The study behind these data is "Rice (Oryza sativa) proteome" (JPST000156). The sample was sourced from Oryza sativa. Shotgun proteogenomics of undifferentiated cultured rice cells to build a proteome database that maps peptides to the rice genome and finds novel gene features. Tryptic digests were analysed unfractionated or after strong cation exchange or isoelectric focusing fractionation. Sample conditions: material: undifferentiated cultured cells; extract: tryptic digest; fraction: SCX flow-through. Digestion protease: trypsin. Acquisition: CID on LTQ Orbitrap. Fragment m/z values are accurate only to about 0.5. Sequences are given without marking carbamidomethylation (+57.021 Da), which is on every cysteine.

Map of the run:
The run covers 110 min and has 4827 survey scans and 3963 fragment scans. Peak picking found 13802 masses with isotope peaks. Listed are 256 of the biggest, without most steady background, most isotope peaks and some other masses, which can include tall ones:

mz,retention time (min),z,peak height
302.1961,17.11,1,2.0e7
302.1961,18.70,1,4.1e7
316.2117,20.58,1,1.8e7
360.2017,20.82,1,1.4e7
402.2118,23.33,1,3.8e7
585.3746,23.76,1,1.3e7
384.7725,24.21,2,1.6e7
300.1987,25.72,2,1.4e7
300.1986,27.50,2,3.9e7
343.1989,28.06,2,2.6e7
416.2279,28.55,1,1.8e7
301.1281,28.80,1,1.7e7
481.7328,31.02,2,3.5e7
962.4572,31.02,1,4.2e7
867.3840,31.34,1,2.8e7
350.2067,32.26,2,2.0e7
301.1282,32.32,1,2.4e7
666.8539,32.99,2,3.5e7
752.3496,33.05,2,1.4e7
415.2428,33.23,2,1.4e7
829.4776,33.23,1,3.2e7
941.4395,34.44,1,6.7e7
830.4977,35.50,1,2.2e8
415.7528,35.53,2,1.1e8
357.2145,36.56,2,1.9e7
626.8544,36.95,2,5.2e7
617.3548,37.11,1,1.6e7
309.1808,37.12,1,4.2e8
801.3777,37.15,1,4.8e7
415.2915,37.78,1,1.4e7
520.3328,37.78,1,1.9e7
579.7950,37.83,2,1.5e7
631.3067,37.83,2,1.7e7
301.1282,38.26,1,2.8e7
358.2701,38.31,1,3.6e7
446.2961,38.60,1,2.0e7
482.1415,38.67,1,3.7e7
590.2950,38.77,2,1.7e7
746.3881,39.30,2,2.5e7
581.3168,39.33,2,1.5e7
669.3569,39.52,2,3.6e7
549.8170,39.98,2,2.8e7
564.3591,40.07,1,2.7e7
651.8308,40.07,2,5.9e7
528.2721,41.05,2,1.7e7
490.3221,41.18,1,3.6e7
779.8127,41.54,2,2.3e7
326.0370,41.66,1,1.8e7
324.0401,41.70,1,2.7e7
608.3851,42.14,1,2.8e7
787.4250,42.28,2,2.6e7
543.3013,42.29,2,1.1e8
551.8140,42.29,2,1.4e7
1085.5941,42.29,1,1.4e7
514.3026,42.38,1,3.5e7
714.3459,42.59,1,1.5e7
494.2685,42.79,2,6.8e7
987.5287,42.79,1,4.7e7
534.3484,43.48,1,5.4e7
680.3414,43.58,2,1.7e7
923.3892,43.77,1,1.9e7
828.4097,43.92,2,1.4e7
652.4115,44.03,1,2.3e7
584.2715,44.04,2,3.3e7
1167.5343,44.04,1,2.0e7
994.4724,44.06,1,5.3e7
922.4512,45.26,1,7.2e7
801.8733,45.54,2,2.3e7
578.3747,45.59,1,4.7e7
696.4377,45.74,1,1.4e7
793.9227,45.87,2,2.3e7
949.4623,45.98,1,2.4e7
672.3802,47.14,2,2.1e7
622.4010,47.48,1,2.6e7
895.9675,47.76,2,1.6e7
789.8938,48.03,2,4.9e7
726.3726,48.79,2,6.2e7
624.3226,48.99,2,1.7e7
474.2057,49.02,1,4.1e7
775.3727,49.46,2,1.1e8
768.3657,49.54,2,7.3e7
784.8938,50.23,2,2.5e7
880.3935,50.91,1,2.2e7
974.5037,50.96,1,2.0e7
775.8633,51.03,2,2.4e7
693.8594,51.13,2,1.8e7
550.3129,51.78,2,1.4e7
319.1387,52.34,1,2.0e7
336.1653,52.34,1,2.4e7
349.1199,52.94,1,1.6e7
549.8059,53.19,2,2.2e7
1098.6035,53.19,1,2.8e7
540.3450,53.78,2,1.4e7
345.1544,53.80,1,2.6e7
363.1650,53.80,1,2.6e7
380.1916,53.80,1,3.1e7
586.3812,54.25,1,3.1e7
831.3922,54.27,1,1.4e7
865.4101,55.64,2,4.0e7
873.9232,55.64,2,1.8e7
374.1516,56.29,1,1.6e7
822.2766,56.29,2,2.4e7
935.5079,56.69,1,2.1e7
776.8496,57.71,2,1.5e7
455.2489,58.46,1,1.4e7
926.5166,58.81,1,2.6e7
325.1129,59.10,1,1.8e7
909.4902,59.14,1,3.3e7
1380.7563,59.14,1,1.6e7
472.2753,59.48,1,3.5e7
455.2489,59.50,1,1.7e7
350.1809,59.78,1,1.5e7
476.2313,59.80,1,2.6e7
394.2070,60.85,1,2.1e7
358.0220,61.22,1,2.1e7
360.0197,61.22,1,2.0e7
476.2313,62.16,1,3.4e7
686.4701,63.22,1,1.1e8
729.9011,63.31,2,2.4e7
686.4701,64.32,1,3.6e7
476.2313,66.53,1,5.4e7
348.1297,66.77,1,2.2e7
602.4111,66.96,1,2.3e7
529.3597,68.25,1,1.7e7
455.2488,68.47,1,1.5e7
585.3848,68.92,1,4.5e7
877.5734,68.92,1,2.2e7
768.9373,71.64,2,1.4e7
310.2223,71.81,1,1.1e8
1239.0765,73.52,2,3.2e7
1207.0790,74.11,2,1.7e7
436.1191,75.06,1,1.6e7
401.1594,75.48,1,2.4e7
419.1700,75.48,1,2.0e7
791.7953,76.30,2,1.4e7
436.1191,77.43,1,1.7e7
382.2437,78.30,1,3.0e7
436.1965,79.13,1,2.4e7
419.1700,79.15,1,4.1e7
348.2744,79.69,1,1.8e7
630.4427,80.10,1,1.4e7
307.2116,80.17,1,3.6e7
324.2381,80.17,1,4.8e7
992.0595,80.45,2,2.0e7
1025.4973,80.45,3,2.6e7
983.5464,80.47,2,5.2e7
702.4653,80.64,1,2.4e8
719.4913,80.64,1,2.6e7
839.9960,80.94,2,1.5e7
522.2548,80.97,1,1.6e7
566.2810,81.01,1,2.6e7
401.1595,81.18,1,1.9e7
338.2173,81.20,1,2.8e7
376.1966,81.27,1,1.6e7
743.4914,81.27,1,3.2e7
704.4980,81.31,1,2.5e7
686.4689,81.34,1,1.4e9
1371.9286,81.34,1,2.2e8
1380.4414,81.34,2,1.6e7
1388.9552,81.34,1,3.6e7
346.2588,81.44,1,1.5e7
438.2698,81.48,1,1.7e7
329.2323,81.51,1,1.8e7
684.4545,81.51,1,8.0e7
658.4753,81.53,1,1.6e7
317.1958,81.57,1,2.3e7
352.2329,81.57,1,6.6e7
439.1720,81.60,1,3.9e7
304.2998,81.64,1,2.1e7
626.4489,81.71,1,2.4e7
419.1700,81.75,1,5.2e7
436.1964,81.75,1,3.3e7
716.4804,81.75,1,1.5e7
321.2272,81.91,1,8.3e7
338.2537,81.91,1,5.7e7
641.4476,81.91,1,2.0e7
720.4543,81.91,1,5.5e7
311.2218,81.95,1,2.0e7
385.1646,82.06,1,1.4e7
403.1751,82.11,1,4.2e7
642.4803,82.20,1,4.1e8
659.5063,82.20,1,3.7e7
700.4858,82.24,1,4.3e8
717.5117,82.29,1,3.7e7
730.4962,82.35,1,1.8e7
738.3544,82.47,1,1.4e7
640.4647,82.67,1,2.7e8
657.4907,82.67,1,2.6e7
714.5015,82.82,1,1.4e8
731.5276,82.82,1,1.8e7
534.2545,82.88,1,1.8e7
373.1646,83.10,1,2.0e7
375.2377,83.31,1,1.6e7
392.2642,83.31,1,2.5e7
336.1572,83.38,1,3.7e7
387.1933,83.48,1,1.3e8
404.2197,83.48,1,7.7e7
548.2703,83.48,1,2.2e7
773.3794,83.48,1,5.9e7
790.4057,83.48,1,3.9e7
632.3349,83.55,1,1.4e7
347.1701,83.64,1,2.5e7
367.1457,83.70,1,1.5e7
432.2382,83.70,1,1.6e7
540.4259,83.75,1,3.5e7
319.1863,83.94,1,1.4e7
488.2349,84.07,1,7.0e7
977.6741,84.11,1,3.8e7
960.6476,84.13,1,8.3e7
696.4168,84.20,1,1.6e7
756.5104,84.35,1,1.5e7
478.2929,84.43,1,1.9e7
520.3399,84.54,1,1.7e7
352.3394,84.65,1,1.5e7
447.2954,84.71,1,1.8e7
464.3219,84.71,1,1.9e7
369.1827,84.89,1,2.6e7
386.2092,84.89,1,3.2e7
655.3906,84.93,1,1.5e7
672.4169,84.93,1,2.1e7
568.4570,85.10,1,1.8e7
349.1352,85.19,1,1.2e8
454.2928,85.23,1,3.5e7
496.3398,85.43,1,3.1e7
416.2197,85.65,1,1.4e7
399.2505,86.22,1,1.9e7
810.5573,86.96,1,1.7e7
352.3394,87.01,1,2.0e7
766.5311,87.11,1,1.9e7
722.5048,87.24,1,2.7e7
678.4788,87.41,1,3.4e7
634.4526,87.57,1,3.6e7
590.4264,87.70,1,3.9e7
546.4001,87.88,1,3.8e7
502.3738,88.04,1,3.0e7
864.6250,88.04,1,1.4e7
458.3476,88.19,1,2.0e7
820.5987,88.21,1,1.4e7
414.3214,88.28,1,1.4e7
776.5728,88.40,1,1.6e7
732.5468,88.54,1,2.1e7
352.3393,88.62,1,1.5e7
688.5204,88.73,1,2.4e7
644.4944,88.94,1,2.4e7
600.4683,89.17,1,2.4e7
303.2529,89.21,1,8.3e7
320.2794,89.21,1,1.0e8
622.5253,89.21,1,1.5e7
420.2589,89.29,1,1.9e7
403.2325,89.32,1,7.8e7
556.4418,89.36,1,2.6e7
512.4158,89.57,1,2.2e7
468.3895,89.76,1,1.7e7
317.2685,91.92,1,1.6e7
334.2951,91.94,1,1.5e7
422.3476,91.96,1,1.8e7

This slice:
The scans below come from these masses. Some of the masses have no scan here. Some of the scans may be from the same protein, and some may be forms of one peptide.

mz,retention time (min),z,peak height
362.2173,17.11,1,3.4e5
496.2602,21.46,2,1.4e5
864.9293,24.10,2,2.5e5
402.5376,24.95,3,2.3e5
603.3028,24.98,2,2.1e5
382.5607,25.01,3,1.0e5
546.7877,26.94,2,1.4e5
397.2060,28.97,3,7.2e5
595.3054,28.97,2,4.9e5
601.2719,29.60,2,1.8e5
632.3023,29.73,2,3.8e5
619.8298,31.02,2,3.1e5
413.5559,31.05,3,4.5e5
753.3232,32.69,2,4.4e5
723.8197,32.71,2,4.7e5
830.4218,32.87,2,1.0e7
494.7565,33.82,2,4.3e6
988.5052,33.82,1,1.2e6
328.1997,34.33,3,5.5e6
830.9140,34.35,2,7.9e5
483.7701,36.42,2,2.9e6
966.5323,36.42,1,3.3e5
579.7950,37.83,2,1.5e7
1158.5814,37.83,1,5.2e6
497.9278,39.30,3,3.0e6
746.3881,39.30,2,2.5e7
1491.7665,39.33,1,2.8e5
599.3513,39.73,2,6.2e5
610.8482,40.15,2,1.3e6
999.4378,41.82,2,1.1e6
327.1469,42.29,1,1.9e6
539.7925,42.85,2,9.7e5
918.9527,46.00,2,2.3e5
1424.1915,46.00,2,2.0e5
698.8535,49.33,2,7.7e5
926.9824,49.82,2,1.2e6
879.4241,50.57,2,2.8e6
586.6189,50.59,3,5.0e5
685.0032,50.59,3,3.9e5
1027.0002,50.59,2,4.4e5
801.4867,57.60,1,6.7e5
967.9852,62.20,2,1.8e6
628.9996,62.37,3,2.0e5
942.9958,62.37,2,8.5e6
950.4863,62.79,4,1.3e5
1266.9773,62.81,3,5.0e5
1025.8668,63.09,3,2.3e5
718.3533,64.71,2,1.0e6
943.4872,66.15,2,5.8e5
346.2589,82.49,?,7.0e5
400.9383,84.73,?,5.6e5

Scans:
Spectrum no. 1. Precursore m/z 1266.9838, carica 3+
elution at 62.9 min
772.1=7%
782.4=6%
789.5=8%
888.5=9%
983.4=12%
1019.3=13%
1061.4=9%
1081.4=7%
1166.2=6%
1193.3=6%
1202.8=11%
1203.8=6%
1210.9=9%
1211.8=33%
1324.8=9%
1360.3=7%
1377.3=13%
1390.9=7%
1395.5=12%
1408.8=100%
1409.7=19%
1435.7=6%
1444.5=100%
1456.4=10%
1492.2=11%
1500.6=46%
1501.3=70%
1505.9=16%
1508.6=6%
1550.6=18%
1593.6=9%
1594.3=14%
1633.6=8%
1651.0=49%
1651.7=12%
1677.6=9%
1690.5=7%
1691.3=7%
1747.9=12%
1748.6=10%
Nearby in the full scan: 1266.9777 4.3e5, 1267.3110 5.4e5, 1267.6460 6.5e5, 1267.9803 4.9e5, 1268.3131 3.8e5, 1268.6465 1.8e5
Matches:
#1 AVDNVNSVIAPALIGKDPTSQAELDNFMVQQLDGTK (99%)
Protein: Enolase (ENO1, Q42971)
Assignments: y7-NH3+ 772.1; y7+ 789.5; y8+ or b18++ 888.5; b10+ 983.4; y9+ 1019.3; y19++ 1061.4; b22++ 1081.4; b24++ 1202.8; y22++ 1211.8; y24++ 1324.8; y25++ 1360.3; b27++ 1390.9; y12+ 1395.5; y26++ 1408.8; y27++ 1444.5; b28++ 1456.4; y28-NH3++ or y28-H2O++ 1492.2; y28++ 1501.3; b29++ 1505.9; y13+ 1508.6; y29++ 1550.6; y30++ 1593.6; b31++ 1633.6; y31++ 1651.0; b17+ 1677.6; b33++ 1747.9

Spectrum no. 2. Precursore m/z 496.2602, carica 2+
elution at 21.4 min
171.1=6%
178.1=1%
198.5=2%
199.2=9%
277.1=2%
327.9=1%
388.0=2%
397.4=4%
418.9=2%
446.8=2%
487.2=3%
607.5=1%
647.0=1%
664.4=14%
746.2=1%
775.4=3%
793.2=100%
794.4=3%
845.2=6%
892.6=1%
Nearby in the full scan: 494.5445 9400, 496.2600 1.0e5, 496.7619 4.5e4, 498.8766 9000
Matches:
#1 VVEGM(ox)DVVK (99%)
Protein: Peptidyl-prolyl cis-trans isomerase (Os02g0121300, A0A0P0VE12)
Assignments: a2+ 171.1; b2+ 199.2; y7-H2O++ 388.0; y7++ 397.4; y8++ 446.8; prec-H2O++ 487.2; y6+ 664.4; b7+ 746.2; y7-H2O+ 775.4; y7+ 793.2; y7+ iso1 794.4; b8+ 845.2

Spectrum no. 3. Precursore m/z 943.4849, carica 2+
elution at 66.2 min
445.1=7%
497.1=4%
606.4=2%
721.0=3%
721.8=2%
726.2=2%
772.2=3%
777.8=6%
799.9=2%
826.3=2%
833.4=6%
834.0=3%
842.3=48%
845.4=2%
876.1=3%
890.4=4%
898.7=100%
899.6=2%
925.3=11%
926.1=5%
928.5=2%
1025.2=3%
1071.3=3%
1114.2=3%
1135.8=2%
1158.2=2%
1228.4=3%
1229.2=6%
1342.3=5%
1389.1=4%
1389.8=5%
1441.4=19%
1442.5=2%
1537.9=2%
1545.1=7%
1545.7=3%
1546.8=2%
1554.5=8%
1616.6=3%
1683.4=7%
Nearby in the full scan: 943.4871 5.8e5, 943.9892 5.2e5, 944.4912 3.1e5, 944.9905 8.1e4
Matches:
#1 IGVAGVCN(deam)GGGGASALVLELA (95%)
Protein: Os09g0252100 protein (Os09g0252100, Q0J366)
Assignments: y4+ 445.1; b6+ 497.1; b8+ 772.2; y10-H2O+ or b11-H2O+ 925.3; b11-NH3+ 926.1; b13+ 1071.3; y13+ 1114.2; b14+ 1158.2; b15+ 1229.2; b16+ 1342.3; b17+ 1441.4; b17+ iso1 1442.5; y17+ 1545.7; y17+ iso1 1546.8; b18+ 1554.5; y18+ 1616.6

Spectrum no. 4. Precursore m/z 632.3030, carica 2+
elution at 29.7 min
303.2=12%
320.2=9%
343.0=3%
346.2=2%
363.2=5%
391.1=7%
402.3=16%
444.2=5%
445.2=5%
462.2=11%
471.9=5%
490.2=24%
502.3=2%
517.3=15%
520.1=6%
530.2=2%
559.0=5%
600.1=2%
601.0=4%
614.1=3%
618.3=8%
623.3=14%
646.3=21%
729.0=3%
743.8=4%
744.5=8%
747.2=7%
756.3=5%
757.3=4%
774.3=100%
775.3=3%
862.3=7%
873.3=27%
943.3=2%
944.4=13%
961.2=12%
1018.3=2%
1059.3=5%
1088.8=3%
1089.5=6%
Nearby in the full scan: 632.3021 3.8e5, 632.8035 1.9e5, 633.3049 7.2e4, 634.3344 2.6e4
Matches:
#1 FGDAVQEDVGAR (99%)
Protein: Eukaryotic translation initiation factor 3 subunit G (Os02g0788400, A3AC46)
Assignments: y3+ 303.2; b3+ 320.2; a4+ 363.2; b4+ 391.1; y4+ 402.3; a5+ 462.2; b5+ 490.2; y5+ 517.3; y10++ 530.2; y11++ 559.0; b6+ 618.3; prec-H2O++ 623.3; y6+ 646.3; b7+ 747.2; y7-H2O+ 756.3; y7+ 774.3; y7+ iso1 775.3; b8+ 862.3; y8+ 873.3; b9-H2O+ 943.3; y9+ 944.4; b10+ 1018.3; b11+ 1089.5

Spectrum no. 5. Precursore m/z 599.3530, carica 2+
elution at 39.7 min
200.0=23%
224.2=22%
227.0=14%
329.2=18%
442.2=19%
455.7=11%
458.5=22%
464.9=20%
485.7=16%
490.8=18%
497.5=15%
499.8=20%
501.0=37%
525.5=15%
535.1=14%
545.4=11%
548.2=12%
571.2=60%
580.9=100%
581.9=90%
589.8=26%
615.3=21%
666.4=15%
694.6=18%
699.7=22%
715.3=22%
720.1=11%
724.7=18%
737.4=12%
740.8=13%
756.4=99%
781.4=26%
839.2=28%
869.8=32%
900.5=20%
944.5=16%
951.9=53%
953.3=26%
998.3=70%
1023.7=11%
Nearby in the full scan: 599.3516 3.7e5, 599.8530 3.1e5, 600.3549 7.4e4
Matches:
#1 AQELGLQVIAR (98%)
Protein: Os09g0252100 protein (Os09g0252100, Q0J366)
Assignments: b2+ 200.0; b3+ 329.2; b4+ 442.2; y4+ 458.5; y9++ 499.8; y6+ 699.7; y7+ 756.4; b8+ 839.2; y8+ 869.8; y9+ 998.3; b10+ 1023.7

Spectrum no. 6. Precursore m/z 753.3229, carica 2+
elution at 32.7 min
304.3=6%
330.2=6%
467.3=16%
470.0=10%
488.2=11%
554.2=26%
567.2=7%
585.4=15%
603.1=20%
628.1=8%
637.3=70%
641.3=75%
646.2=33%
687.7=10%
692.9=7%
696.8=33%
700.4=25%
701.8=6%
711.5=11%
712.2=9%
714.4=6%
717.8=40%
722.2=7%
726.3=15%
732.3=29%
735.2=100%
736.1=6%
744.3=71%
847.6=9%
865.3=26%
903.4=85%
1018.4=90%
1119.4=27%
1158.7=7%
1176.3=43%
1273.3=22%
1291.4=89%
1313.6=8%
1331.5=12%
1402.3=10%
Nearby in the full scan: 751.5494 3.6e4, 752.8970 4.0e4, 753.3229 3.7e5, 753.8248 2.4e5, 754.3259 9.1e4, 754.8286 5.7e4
Matches:
#1 LTDGTDFDSSYER (99%)
Protein: peptidylprolyl isomerase (Os09g0501850, A0A0P0XP30)
Assignments: y2+ 304.3; b3+ 330.2; y3+ 467.3; b5+ 488.2; y4+ 554.2; b6-H2O+ 585.4; b6+ 603.1; y11-H2O++ 637.3; y5+ 641.3; y11++ 646.2; y12-H2O++ 687.7; y12++ 696.8; b7-H2O+ 732.3; prec-H2O++ 744.3; b8+ 865.3; y7+ 903.4; y8+ 1018.4; y9+ 1119.4; y10+ 1176.3; y11+ 1291.4; b12-H2O+ 1313.6; b12+ 1331.5

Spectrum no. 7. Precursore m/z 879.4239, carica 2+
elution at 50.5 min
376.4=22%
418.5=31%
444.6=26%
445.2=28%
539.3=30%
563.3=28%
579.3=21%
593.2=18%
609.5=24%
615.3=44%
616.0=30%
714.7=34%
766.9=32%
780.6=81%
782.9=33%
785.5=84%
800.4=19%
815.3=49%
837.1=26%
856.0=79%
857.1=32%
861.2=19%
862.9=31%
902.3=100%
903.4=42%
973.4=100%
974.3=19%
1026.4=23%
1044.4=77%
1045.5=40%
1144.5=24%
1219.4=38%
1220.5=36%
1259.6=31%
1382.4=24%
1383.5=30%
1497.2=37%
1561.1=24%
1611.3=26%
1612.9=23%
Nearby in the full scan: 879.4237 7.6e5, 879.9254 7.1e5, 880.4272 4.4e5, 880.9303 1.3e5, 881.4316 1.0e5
Matches:
#1 VVIGMDVAASEFYNDK (99%)
Protein: Enolase (ENO1, Q42971)
Assignments: y3+ 376.4; y4+ 539.3; y10-H2O++ 563.3; b6+ 615.3; y14++ 780.6; b8+ 785.5; y6+ 815.3; y7+ 902.3; y7+ iso1 903.4; y8+ 973.4; y8+ iso1 974.3; y9-H2O+ 1026.4; y9+ 1044.4; y9+ iso1 1045.5; b12+ 1219.4; b12+ iso1 1220.5

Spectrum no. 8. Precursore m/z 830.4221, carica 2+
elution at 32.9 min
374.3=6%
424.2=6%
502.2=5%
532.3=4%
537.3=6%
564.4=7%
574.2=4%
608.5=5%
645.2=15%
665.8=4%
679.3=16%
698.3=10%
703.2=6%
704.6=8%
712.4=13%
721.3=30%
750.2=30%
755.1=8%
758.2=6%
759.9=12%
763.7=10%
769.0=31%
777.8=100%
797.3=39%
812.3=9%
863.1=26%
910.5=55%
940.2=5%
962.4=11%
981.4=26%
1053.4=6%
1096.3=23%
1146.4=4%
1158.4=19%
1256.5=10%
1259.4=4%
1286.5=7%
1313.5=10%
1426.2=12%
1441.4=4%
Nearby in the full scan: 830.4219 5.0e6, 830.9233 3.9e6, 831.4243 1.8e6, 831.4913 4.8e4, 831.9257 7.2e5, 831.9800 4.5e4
Matches:
#1 GGSTAKPVVIADCGQLS (99%)
Protein: Peptidyl-prolyl cis-trans isomerase (Os02g0121300, A0A0P0VE12)
Assignments: b6+ 502.2; y6+ or y13++ 679.3; b8+ 698.3; b15-H2O++ 712.4; y7+ 750.2; b16-H2O++ 769.0; b16++ 777.8; b9+ 797.3; y8+ 863.1; b10+ 910.5; y9+ 962.4; b11+ 981.4; b12+ 1096.3; y11+ 1158.4; b13+ 1256.5; y12+ 1286.5; b14+ 1313.5; b15+ 1441.4

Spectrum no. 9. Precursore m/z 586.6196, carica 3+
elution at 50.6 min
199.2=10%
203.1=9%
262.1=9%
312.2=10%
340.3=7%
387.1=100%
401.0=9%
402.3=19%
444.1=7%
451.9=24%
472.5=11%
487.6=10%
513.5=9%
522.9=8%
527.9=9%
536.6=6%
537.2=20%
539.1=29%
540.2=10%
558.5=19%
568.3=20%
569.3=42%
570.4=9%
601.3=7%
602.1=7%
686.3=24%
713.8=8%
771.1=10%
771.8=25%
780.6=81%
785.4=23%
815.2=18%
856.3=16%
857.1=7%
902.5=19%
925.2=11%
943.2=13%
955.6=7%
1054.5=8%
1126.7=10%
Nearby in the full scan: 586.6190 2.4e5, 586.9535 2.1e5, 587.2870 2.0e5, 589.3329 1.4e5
Same neutral mass as scan 7, at another charge and at about the same time. Shared peaks include that scan's b8+, y4+, y6+, y7+ and y14++.
Matches:
#1 VVIGMDVAASEFYNDK (99%)
Protein: Enolase (ENO1, Q42971)
Assignments: b2+ 199.2; y2+ 262.1; b3+ 312.2; y7++ 451.9; b10++ 472.5; y8++ 487.6; y9++ 522.9; b11-H2O++ 527.9; b11++ 537.2; y4+ 539.1; y4+ iso1 540.2; b12-H2O++ 601.3; y5+ 686.3; y14++ 780.6; b8+ 785.4; y6+ 815.2; b9+ 856.3; b9+ iso1 857.1; y7+ 902.5; b11-H2O+ 1054.5

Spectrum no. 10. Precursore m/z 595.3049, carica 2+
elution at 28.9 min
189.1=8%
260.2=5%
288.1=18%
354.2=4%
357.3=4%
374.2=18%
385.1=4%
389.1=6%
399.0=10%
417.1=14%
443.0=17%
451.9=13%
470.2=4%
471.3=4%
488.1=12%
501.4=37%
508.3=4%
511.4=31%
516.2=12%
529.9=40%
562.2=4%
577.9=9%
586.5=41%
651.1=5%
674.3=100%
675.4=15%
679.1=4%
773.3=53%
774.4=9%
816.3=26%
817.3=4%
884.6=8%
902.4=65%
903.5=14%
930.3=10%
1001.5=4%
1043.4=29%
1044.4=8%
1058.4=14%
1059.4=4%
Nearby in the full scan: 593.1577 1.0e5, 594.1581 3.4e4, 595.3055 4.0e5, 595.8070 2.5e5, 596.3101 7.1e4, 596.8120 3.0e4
Matches:
#1 MGVEVYHNLK (99%)
Protein: Enolase (ENO1, Q42971)
Assignments: b2+ 189.1; b3+ 288.1; y3-NH3+ 357.3; y3+ 374.2; a4+ 389.1; b4-H2O+ 399.0; b4+ 417.1; y7++ 451.9; y8++ 501.4; y4+ 511.4; b5+ 516.2; y9++ 529.9; prec-H2O++ 586.5; y5+ 674.3; y5+ iso1 675.4; y6+ 773.3; y6+ iso1 774.4; b7+ 816.3; b7+ iso1 817.3; y7+ 902.4; y7+ iso1 903.5; b8+ 930.3; y8+ 1001.5; b9+ 1043.4; b9+ iso1 1044.4; y9+ 1058.4; y9+ iso1 1059.4

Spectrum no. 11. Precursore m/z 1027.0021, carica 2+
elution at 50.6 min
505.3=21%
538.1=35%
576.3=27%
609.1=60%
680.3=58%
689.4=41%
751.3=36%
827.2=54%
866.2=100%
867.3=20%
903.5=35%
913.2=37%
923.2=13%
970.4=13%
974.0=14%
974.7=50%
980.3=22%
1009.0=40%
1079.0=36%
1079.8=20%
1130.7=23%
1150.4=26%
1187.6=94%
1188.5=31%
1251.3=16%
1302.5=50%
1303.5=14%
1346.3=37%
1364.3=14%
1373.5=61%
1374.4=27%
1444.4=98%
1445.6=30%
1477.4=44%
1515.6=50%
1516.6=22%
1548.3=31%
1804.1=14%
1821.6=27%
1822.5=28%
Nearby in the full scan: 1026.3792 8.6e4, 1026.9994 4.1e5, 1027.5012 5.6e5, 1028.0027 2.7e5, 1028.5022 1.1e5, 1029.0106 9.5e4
Matches:
#1 (ac)-ADATHAAADGGVATILASADGR (99%)
Protein: Probable nucleoredoxin 1-2 (Os03g0405900, Q7Y0F2)
Assignments: y5+ 505.3; b5+ 538.1; y6+ 576.3; b6+ 609.1; b7+ 680.3; y7+ 689.4; b8+ 751.3; y18++ 827.2; b9+ 866.2; b9+ iso1 867.3; y9+ 903.5; y20++ 913.2; b10+ 923.2; y21++ 970.4; y10+ 974.7; b11+ 980.3; y12+ 1130.7; b13+ 1150.4; y13+ 1187.6; y13+ iso1 1188.5; b14+ 1251.3; y14+ 1302.5; y14+ iso1 1303.5; b15+ 1364.3; y15+ 1373.5; y15+ iso1 1374.4; y16+ 1444.4; y16+ iso1 1445.6; b16+ 1477.4; y17+ 1515.6; y17+ iso1 1516.6; b20+ 1821.6; b20+ iso1 1822.5

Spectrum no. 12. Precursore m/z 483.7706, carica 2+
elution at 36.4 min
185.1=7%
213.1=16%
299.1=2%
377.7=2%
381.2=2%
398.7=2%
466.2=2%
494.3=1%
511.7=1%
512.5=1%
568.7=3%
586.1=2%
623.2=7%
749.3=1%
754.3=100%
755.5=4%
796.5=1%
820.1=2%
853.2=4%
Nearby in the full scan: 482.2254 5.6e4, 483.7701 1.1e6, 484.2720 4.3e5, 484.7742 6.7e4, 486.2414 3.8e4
Matches:
#1 IVMELYAK (99%)
Protein: Peptidyl-prolyl cis-trans isomerase (Os02g0121300, A0A0P0VE12)
Assignments: a2+ 185.1; b2+ 213.1; y6++ 377.7; y3+ 381.2; b5+ 586.1; y5+ 623.2; b6+ 749.3; y6+ 754.3; y6+ iso1 755.5; y7+ 853.2

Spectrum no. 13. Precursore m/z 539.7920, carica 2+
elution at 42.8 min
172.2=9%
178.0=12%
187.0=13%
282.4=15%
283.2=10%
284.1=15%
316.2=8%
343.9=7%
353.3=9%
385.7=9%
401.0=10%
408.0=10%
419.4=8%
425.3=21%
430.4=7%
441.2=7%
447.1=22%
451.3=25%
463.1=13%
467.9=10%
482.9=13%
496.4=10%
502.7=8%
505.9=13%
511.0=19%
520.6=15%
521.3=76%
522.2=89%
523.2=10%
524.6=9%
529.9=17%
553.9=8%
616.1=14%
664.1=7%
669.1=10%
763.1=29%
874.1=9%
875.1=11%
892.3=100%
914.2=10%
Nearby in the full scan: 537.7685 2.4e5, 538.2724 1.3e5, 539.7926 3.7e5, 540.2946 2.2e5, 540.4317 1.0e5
Matches:
#1 SVEFQDIIK (95%)
Protein: fumarate hydratase (LOC_Os03g21950, Q10LR5)
Assignments: b2+ 187.0; b4+ 463.1; y8++ 496.4; y7+ 892.3

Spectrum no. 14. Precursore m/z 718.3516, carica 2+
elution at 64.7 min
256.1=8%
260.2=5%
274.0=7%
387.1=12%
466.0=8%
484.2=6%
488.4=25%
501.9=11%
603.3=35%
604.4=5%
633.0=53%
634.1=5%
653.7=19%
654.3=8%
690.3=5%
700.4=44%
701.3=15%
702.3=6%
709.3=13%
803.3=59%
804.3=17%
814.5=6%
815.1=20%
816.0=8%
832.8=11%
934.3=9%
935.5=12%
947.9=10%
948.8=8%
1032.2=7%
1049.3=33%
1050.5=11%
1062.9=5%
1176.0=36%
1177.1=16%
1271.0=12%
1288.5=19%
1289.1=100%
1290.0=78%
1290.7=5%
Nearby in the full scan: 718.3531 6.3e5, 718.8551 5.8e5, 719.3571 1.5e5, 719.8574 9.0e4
Matches:
#1 (ac)-SSGLDMSLDDLIK (99%)
Protein: Os07g0237100 protein (Os07g0237100, A0A0P0X3W0)
Assignments: b3-H2O+ 256.1; y2+ 260.2; b3+ 274.0; b4+ 387.1; b5-H2O+ 484.2; y4+ 488.4; b5+ 501.9; y5+ 603.3; y5+ iso1 604.4; b6+ 633.0; b6+ iso1 634.1; y12++ 653.7; prec-H2O++ 709.3; y7+ 803.3; y7+ iso1 804.3; b8-H2O+ 815.1; b8-H2O+ iso1 816.0; y8+ 934.3; y9-NH3+ 1032.2; y9+ 1049.3; y9+ iso1 1050.5; y12-H2O+ 1288.5; b12+ 1289.1; b12+ iso1 1290.0

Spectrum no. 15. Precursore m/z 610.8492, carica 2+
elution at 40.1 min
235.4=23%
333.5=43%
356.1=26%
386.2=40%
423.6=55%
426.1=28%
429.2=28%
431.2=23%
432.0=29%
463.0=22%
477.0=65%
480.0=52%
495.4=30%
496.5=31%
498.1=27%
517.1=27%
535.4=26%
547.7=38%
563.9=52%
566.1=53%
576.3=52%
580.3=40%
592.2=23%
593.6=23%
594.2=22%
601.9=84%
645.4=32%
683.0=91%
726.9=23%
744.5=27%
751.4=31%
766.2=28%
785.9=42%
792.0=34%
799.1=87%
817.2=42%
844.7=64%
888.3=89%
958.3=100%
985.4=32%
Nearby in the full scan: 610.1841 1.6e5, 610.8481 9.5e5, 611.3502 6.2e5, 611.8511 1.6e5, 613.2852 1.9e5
Matches:
#1 VYITVQLADAK (99%)
Protein: Uncharacterized protein Os08g0359500 (Os08g0359500, Q6YYB0) (or a close relative)
Assignments: b4+ 477.0; y5+ 517.1; b5+ 576.3; prec-H2O++ 601.9; y6+ 645.4; b7+ 817.2; b8+ 888.3; y9+ 958.3; b9-H2O+ 985.4

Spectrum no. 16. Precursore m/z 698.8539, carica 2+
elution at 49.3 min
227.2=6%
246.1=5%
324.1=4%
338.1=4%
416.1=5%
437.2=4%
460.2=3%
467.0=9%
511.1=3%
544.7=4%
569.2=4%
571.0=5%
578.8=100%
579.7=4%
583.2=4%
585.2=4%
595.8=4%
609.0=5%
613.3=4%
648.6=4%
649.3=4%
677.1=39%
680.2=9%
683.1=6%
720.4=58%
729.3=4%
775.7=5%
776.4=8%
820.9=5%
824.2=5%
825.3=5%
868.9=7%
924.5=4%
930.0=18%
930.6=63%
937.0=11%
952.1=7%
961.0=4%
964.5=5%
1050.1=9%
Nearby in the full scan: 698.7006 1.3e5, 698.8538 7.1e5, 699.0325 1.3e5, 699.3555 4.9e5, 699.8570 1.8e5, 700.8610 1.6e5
Matches:
#1 (pyro)-QEPEPLPYLAEK (98%)
Protein: Fumarylacetoacetase (FAH, Q6H7M1)
Assignments: b3+ 338.1; y4+ 460.2; b4+ 467.0; y10++ 578.8; a6+ 649.3; b6+ 677.1; y6+ 720.4; y8+ 930.6; b8+ 937.0; b9+ 1050.1

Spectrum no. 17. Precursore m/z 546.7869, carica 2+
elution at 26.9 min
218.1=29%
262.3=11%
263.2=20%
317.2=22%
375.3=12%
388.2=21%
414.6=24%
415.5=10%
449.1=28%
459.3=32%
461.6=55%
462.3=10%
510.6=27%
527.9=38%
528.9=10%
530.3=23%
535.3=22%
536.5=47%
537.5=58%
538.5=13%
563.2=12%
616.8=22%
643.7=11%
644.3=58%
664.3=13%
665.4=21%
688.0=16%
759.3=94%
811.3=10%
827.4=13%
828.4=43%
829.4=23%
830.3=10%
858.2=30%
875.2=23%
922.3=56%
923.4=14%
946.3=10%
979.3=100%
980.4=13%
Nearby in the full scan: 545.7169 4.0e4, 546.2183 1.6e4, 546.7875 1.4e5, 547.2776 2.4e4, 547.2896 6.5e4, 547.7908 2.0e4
Matches:
#1 IGYDNAAAVAK (99%)
Protein: fumarate hydratase (LOC_Os03g21950, Q10LR5)
Assignments: y2+ 218.1; y3+ 317.2; y4+ 388.2; b4+ 449.1; y5+ 459.3; y9++ 461.6; y6+ 530.3; prec-H2O++ 537.5; b5+ 563.2; y7+ 644.3; y8+ 759.3; b9-NH3+ 858.2; b9+ 875.2; y9+ 922.3; y9+ iso1 923.4; b10+ 946.3; y10+ 979.3; y10+ iso1 980.4

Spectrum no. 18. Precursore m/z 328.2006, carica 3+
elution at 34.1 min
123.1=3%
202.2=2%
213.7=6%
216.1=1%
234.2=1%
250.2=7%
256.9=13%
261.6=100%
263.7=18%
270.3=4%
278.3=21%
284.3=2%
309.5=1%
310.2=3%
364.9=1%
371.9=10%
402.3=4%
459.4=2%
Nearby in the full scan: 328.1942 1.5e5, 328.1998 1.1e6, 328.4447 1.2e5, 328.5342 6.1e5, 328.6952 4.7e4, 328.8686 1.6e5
Matches: unknown

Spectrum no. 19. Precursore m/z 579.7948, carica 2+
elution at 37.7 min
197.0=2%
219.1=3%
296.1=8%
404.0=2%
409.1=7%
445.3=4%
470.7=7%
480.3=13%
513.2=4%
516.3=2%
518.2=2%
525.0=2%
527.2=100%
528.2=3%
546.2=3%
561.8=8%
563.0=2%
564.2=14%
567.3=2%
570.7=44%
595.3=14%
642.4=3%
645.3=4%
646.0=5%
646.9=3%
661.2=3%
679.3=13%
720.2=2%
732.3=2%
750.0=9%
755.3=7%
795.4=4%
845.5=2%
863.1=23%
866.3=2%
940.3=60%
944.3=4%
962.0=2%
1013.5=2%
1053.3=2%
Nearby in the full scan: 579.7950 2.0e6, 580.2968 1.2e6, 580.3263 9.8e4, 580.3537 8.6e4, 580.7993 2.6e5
Against scan 8, the neutral mass is about 501.25 Da lighter. Shifted by that mass: that scan's b8+ to 197.0 (b2+ here), b9+ to 296.1 (b3+ here), b10+ to 409.1 (b4+ here), b11+ to 480.3 (b5+ here), b12+ to 595.3 (b6+ here).
Matches:
#1 PVVIADCGQLS (99%)
Protein: Peptidyl-prolyl cis-trans isomerase (Os02g0121300, A0A0P0VE12)
Assignments: b2+ 197.0; y2+ 219.1; b3+ 296.1; b4+ 409.1; b5+ 480.3; y5-H2O+ 546.2; y5+ 564.2; prec-H2O++ 570.7; b6+ 595.3; y6-H2O+ 661.2; y6+ 679.3; b7+ 755.3; b9+ 940.3

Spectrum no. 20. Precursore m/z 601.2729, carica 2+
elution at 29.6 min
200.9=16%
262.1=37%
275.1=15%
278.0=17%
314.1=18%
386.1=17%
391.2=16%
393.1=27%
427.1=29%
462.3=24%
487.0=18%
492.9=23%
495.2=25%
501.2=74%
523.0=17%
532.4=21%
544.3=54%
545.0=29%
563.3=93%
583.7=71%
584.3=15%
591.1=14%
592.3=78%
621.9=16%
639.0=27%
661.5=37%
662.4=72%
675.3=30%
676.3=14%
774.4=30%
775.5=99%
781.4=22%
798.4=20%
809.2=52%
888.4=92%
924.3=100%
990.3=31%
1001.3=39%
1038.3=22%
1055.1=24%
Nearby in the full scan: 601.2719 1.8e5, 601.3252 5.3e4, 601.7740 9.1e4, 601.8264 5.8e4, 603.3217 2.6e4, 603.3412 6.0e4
Matches:
#1 YNDFVTAEDK (99%)
Protein: Heat shock protein (Os01g0180800, A0A8J8XXV6)
Assignments: y2+ 262.1; b2+ 278.0; y3+ 391.2; b3+ 393.1; y4+ 462.3; b4-NH3+ 523.0; y5+ 563.3; prec-H2O++ 592.3; b5+ 639.0; y6+ 662.4; y7+ 809.2; y8+ 924.3; y9+ or b9-NH3+ 1038.3

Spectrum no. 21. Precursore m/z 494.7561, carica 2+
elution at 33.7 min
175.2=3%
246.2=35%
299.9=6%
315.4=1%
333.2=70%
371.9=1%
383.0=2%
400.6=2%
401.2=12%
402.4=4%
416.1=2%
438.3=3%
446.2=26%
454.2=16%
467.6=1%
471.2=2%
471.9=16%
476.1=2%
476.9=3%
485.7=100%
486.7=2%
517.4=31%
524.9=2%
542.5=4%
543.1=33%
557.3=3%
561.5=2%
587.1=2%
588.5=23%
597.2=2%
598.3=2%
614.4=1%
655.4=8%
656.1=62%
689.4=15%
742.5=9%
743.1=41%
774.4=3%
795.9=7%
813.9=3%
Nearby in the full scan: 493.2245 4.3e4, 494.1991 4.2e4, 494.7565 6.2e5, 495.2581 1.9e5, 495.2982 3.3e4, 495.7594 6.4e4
Matches:
#1 (ac)-ADATAALSAR (99%)
Protein: Os05g0103600 protein (Os05g0103600, Q75M28)
Assignments: y1+ 175.2; y2+ 246.2; y3+ 333.2; b4+ 401.2; b4+ iso1 402.4; y9++ 438.3; y4+ 446.2; b5-H2O+ 454.2; b5+ 471.9; prec-H2O++ 485.7; y5+ 517.4; b6+ 543.1; y6+ 588.5; b7+ 656.1; y7+ 689.4; y8-H2O+ 742.5; b8+ 743.1

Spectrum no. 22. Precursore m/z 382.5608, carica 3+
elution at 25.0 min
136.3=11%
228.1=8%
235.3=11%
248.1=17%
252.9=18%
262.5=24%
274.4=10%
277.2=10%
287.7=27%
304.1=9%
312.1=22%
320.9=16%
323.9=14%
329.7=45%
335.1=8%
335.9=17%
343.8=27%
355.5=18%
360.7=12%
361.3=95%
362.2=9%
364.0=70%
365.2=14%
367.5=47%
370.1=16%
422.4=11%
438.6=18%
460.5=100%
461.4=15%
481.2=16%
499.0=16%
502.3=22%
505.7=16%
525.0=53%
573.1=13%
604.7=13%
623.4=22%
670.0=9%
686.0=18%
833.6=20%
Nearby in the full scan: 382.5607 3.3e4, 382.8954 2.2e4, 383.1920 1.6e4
Matches: none found

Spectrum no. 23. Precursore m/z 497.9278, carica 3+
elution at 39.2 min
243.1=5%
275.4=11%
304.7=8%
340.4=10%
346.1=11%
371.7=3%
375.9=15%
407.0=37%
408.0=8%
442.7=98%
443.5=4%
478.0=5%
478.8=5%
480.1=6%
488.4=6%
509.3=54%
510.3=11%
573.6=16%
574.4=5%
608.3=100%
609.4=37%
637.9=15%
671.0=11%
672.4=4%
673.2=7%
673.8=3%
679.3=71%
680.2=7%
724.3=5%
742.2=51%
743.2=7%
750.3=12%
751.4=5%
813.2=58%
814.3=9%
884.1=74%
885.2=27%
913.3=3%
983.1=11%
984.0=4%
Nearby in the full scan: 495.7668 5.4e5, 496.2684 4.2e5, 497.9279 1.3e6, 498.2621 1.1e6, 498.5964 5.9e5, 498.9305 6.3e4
Matches:
#1 IEEELGAAAVYAGAK (99%)
Protein: Enolase (ENO1, Q42971)
Assignments: b2+ 243.1; y3+ 275.4; y6++ 304.7; y7++ 340.4; y4+ 346.1; b7++ 371.7; y8++ 375.9; b8++ 407.0; b9++ 442.7; y5+ 509.3; y5+ iso1 510.3; b11++ 573.6; y6+ 608.3; b13++ 637.9; b6+ 671.0; b14++ 673.2; y7+ 679.3; y7+ iso1 680.2; b7-H2O+ 724.3; b7+ 742.2; b7+ iso1 743.2; y8+ 750.3; y8+ iso1 751.4; b8+ 813.2; b8+ iso1 814.3

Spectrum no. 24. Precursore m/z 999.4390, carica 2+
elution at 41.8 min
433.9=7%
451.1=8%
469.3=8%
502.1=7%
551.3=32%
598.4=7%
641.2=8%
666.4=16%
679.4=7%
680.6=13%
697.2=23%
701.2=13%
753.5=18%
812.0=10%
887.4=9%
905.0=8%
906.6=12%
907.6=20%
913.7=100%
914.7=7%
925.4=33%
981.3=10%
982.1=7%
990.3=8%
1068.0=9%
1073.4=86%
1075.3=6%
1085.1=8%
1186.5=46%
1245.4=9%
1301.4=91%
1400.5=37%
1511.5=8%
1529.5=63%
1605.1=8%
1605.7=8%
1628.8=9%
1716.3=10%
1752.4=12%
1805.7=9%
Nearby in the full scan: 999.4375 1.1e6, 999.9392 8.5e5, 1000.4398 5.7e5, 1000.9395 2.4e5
Matches:
#1 GNPTVEVDICCSDGTFAR (99%)
Protein: a variant or close relative of Enolase (ENO1, Q42971)
Assignments: b5-H2O+ 451.1; b5+ 469.3; y5+ 551.3; b6+ 598.4; y6+ 666.4; b7-H2O+ 679.4; b7+ 697.2; y12++ 701.2; y7+ 753.5; y16-H2O++ 905.0; b9-H2O+ 907.6; y16++ 913.7; b9+ 925.4; prec-H2O++ 990.3; y9+ 1073.4; y10+ 1186.5; b11+ 1245.4; y11+ 1301.4; y12+ 1400.5; y13-H2O+ 1511.5; y13+ 1529.5; b15+ 1605.7; y14+ 1628.8; b16+ 1752.4; b17-H2O+ 1805.7

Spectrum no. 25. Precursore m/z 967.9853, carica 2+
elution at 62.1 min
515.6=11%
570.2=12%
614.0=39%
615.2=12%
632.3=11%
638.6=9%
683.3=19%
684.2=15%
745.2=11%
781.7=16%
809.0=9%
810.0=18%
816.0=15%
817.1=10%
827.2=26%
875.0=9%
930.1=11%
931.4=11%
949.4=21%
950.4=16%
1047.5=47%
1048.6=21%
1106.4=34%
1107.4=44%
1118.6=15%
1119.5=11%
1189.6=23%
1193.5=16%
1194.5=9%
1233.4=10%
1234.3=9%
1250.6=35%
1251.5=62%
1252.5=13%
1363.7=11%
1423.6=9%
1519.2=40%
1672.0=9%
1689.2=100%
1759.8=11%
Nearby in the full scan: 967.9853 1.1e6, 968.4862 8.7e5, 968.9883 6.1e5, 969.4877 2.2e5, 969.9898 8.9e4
Matches: unidentified

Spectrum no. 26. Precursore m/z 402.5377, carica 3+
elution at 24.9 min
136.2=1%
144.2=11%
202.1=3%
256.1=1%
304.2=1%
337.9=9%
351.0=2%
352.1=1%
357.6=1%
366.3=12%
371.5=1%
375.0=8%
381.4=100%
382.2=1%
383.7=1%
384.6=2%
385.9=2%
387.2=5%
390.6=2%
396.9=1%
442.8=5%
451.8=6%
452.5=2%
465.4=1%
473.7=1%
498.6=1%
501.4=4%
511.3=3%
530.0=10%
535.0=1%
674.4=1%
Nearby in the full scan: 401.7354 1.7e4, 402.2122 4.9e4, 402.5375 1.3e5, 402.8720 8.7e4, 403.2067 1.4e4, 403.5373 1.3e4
Against scan 10, the neutral mass is about 16.00 Da heavier. The peaks in common include scan 10's y4+, y7++, y8++ and y9++.
Matches:
#1 M(ox)GVEVYHNLK (99%)
Protein: Enolase (ENO1, Q42971)
Assignments: y5++ 337.9; y6++ 387.2; y7-H2O++ 442.8; y7++ 451.8; y8++ 501.4; y4+ 511.3; y9++ 530.0

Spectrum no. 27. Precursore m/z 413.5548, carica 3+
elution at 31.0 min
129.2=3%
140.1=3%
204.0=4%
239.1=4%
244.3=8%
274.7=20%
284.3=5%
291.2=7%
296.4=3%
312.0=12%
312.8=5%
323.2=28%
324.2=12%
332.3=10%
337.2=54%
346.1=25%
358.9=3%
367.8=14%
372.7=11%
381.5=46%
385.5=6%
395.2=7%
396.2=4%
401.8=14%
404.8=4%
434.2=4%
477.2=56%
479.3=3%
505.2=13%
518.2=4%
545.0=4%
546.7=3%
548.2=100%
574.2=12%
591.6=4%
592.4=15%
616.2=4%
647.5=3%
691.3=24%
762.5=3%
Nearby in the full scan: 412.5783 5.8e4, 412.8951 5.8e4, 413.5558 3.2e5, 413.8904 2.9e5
Matches:
#1 KFSAASVAWSGK (99%)
Protein: Phosphoserine aminotransferase (OJ1134F05.4, A3AEA3)
Assignments: y1-H2O+ 129.2; y2+ 204.0; y4++ 239.1; y5++ 274.7; y3+ 291.2; b7-H2O++ 337.2; b7++ or b3-NH3+ 346.1; y7++ 367.8; b8-H2O++ 372.7; b8++ 381.5; b4+ 434.2; y4+ 477.2; b5+ 505.2; b10++ 518.2; y5+ 548.2; b6-H2O+ 574.2; b6+ 592.4; b7+ 691.3; b8+ 762.5

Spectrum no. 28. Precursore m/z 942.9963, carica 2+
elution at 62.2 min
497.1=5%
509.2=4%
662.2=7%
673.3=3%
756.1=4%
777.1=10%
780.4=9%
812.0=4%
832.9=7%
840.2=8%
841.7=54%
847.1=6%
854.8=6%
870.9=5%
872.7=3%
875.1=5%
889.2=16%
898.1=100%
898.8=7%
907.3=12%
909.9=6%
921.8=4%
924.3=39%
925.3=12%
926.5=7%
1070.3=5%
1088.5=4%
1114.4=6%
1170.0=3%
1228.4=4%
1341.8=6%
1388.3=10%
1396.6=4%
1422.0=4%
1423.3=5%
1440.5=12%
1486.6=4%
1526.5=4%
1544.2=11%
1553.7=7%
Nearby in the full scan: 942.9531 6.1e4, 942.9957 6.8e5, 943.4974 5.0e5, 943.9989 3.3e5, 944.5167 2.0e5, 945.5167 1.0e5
Matches:
#1 IGVAGVCNGGGGASALVLELA (90%)
Protein: Os09g0252100 protein (Os09g0252100, Q0J366)
Assignments: b6+ 497.1; b11-H2O+ 924.3; b11-H2O+ iso1 925.3; b13+ 1070.3; y13+ 1114.4; y15+ 1388.3; b17+ 1440.5; y17-H2O+ 1526.5; b18+ 1553.7

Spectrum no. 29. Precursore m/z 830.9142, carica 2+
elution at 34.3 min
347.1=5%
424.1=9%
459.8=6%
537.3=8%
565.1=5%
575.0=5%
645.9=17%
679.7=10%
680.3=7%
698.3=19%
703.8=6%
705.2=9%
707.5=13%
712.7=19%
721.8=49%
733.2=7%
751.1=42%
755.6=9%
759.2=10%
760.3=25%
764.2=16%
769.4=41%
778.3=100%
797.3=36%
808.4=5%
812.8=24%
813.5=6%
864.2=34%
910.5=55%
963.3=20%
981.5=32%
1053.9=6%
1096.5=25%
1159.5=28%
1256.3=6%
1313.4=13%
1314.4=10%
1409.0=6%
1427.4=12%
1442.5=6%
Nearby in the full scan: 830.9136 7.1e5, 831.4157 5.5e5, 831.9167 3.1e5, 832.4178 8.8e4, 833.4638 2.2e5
Against scan 8, this peptide measures about 0.98 Da heavier. The peaks in common include scan 8's b8+, b9+, b10+, b11+, b12+ and b14+.
Matches:
#1 GGSTAKPVVIADCGQ(deam)LS (95%)
Protein: Peptidyl-prolyl cis-trans isomerase (Os02g0121300, A0A0P0VE12)
Assignments: y5+ 565.1; y13++ 679.7; b8+ 698.3; b15-H2O++ 712.7; b15++ 721.8; y7-H2O+ 733.2; y7+ 751.1; a9+ or b16-H2O++ 769.4; b16++ 778.3; b9+ 797.3; y8+ 864.2; b10+ 910.5; y9+ 963.3; b11+ 981.5; b12+ 1096.5; y11+ 1159.5; b14+ 1313.4; b14+ iso1 1314.4; b15+ 1442.5

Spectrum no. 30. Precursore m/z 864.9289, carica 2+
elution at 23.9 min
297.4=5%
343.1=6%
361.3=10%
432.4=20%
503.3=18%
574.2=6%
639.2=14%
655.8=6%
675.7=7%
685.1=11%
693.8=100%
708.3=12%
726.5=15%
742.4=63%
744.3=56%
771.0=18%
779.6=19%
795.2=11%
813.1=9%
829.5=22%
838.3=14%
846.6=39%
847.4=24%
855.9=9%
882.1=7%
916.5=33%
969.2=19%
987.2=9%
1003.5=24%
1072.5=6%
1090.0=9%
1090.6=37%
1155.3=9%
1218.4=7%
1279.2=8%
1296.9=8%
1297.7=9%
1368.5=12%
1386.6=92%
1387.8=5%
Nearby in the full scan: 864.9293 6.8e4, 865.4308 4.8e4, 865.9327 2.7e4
Matches:
#1 AVATPAQSSSSPAAAAADR (99%)
Protein: Phosphoserine aminotransferase (OJ1134F05.4, A3AEA3)
Assignments: y3+ 361.3; y4+ 432.4; y5+ 503.3; y6+ 574.2; b7+ 639.2; y15++ 693.8; b8-H2O+ 708.3; b8+ 726.5; y8+ 742.4; y16++ 744.3; y17-H2O++ 771.0; y9+ 829.5; prec-H2O++ 855.9; y10+ 916.5; y11+ 1003.5; y12-H2O+ 1072.5; y12+ 1090.6; y13+ 1218.4; b15+ 1297.7; y15+ 1386.6

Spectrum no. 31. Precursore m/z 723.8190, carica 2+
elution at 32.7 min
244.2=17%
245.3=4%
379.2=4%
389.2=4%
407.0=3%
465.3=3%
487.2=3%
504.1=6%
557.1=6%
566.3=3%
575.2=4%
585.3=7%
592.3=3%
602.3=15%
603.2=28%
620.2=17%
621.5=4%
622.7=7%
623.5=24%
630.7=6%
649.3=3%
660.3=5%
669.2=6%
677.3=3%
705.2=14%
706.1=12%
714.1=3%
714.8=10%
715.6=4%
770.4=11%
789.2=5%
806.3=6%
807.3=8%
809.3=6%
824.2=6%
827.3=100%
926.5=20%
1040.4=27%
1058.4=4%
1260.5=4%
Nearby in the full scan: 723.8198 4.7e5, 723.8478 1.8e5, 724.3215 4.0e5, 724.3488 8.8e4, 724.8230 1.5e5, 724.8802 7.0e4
Matches:
#1 GEGYNVGFGTCTGK (99%)
Protein: Fumarylacetoacetase (FAH, Q6H7M1)
Assignments: b3+ 244.2; a4+ 379.2; b4-H2O+ 389.2; b4+ 407.0; y4+ 465.3; b5-NH3+ 504.1; y5+ 566.3; a6+ 592.3; b6-H2O+ or y11++ 602.3; b6-NH3+ 603.2; b6+ 620.2; y6+ 623.5; y12++ 630.7; a7+ 649.3; b7-NH3+ 660.3; b7+ 677.3; prec-H2O++ 714.8; y7+ 770.4; b8-H2O+ 806.3; b8-NH3+ 807.3; y8-H2O+ 809.3; b8+ 824.2; y8+ 827.3; y9+ 926.5; y10+ 1040.4; y12+ 1260.5

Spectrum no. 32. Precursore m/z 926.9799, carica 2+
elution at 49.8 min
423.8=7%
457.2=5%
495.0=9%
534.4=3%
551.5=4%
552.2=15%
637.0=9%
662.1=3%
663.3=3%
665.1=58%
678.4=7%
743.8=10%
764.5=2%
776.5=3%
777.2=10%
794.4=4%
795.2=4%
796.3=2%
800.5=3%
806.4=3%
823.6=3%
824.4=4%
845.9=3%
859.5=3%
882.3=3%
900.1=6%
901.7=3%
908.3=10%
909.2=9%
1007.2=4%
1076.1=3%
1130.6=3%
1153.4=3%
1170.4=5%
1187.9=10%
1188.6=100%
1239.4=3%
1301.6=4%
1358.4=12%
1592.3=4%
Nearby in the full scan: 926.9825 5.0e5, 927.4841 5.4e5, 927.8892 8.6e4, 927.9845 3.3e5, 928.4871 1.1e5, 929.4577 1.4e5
Matches:
#1 (pyro)-QAALGAGIPNTVVCSAVNK (99%)
Protein: Os09g0252100 protein (Os09g0252100, Q0J366)
Assignments: b6+ 495.0; b7+ 552.2; a8+ 637.0; b8+ 665.1; y15++ 743.8; y7+ 777.2; y16++ 800.5; y11-H2O+ 1170.4; y11+ 1188.6; y12+ 1301.6; y13+ 1358.4

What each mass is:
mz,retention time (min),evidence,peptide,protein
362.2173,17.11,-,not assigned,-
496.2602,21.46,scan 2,VVEGM(ox)DVVK,Peptidyl-prolyl cis-trans isomerase (A0A0P0VE12)
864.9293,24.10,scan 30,AVATPAQSSSSPAAAAADR,Phosphoserine aminotransferase (A3AEA3)
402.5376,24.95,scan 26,M(ox)GVEVYHNLK,ENO1
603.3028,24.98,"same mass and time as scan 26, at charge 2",M(ox)GVEVYHNLK,ENO1
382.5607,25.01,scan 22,not assigned,-
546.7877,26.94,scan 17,IGYDNAAAVAK,fumarate hydratase (Q10LR5)
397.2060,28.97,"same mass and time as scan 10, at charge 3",MGVEVYHNLK,ENO1
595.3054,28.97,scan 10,MGVEVYHNLK,ENO1
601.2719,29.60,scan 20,YNDFVTAEDK,Heat shock protein (A0A8J8XXV6)
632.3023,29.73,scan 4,FGDAVQEDVGAR,Eukaryotic translation initiation factor 3 subunit G (A3AC46)
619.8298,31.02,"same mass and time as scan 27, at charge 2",KFSAASVAWSGK,Phosphoserine aminotransferase (A3AEA3)
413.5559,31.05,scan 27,KFSAASVAWSGK,Phosphoserine aminotransferase (A3AEA3)
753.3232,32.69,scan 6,LTDGTDFDSSYER,peptidylprolyl isomerase (A0A0P0XP30)
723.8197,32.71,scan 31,GEGYNVGFGTCTGK,FAH
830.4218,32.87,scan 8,GGSTAKPVVIADCGQLS,Peptidyl-prolyl cis-trans isomerase (A0A0P0VE12)
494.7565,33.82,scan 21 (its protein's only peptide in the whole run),(ac)-ADATAALSAR,Os05g0103600 protein (Q75M28) (rests on one peptide)
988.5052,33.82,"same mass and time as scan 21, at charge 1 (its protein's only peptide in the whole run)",(ac)-ADATAALSAR,Os05g0103600 protein (Q75M28) (rests on one peptide)
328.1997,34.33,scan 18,not assigned,-
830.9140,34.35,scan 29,GGSTAKPVVIADCGQ(deam)LS,Peptidyl-prolyl cis-trans isomerase (A0A0P0VE12)
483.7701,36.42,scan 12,IVMELYAK,Peptidyl-prolyl cis-trans isomerase (A0A0P0VE12)
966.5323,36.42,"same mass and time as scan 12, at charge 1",IVMELYAK,Peptidyl-prolyl cis-trans isomerase (A0A0P0VE12)
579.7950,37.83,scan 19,PVVIADCGQLS,Peptidyl-prolyl cis-trans isomerase (A0A0P0VE12)
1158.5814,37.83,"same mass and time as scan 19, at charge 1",PVVIADCGQLS,Peptidyl-prolyl cis-trans isomerase (A0A0P0VE12)
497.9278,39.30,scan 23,IEEELGAAAVYAGAK,ENO1
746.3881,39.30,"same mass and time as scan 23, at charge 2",IEEELGAAAVYAGAK,ENO1
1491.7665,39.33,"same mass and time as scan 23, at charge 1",IEEELGAAAVYAGAK,ENO1
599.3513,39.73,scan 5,AQELGLQVIAR,Os09g0252100 protein (Q0J366)
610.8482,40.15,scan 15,VYITVQLADAK,Os08g0359500 (or a close relative)
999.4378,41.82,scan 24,GNPTVEVDICCSDGTFAR,a variant or close relative of ENO1
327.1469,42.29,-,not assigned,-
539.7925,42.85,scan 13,SVEFQDIIK,fumarate hydratase (Q10LR5)
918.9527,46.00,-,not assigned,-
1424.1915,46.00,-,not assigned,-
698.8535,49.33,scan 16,(pyro)-QEPEPLPYLAEK,FAH
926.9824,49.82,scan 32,(pyro)-QAALGAGIPNTVVCSAVNK,Os09g0252100 protein (Q0J366)
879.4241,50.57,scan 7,VVIGMDVAASEFYNDK,ENO1
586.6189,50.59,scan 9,VVIGMDVAASEFYNDK,ENO1
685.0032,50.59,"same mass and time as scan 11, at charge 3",(ac)-ADATHAAADGGVATILASADGR,Os03g0405900
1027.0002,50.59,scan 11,(ac)-ADATHAAADGGVATILASADGR,Os03g0405900
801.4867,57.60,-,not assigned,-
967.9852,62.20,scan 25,not assigned,-
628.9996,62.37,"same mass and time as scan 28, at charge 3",IGVAGVCNGGGGASALVLELA,Os09g0252100 protein (Q0J366)
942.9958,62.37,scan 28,IGVAGVCNGGGGASALVLELA,Os09g0252100 protein (Q0J366)
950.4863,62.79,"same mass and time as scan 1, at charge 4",AVDNVNSVIAPALIGKDPTSQAELDNFMVQQLDGTK,ENO1
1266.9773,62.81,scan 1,AVDNVNSVIAPALIGKDPTSQAELDNFMVQQLDGTK,ENO1
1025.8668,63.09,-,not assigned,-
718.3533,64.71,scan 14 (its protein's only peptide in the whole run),(ac)-SSGLDMSLDDLIK,Os07g0237100 protein (A0A0P0X3W0) (rests on one peptide)
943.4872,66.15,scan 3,IGVAGVCN(deam)GGGGASALVLELA,Os09g0252100 protein (Q0J366)
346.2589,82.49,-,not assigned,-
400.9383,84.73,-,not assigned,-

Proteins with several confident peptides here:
- Scans 1, 7, 9, 10, 23, 24 and 26: 5 peptides of Enolase (ENO1, Q42971) or of its close relatives.
- Scans 2, 8, 12, 19 and 29: 4 peptides of Peptidyl-prolyl cis-trans isomerase (Os02g0121300, A0A0P0VE12). These scans cover residues 20-27, 139-147 and 156-172 of its 172 residues.
- Scans 3, 5, 28 and 32: 3 peptides of Os09g0252100 protein (Os09g0252100, Q0J366). These scans cover residues 107-125, 305-315 and 413-433 of its 433 residues.
- Scans 13 and 17: 2 peptides of fumarate hydratase (LOC_Os03g21950, Q10LR5). These scans cover residues 213-221 and 454-464 of its 502 residues.
- Scans 16 and 31: 2 peptides of Fumarylacetoacetase (FAH, Q6H7M1). These scans cover residues 292-303 and 410-423 of its 429 residues.
- Scans 27 and 30: 2 peptides of Phosphoserine aminotransferase (OJ1134F05.4, A3AEA3). These scans cover residues 45-63 and 174-185 of its 426 residues.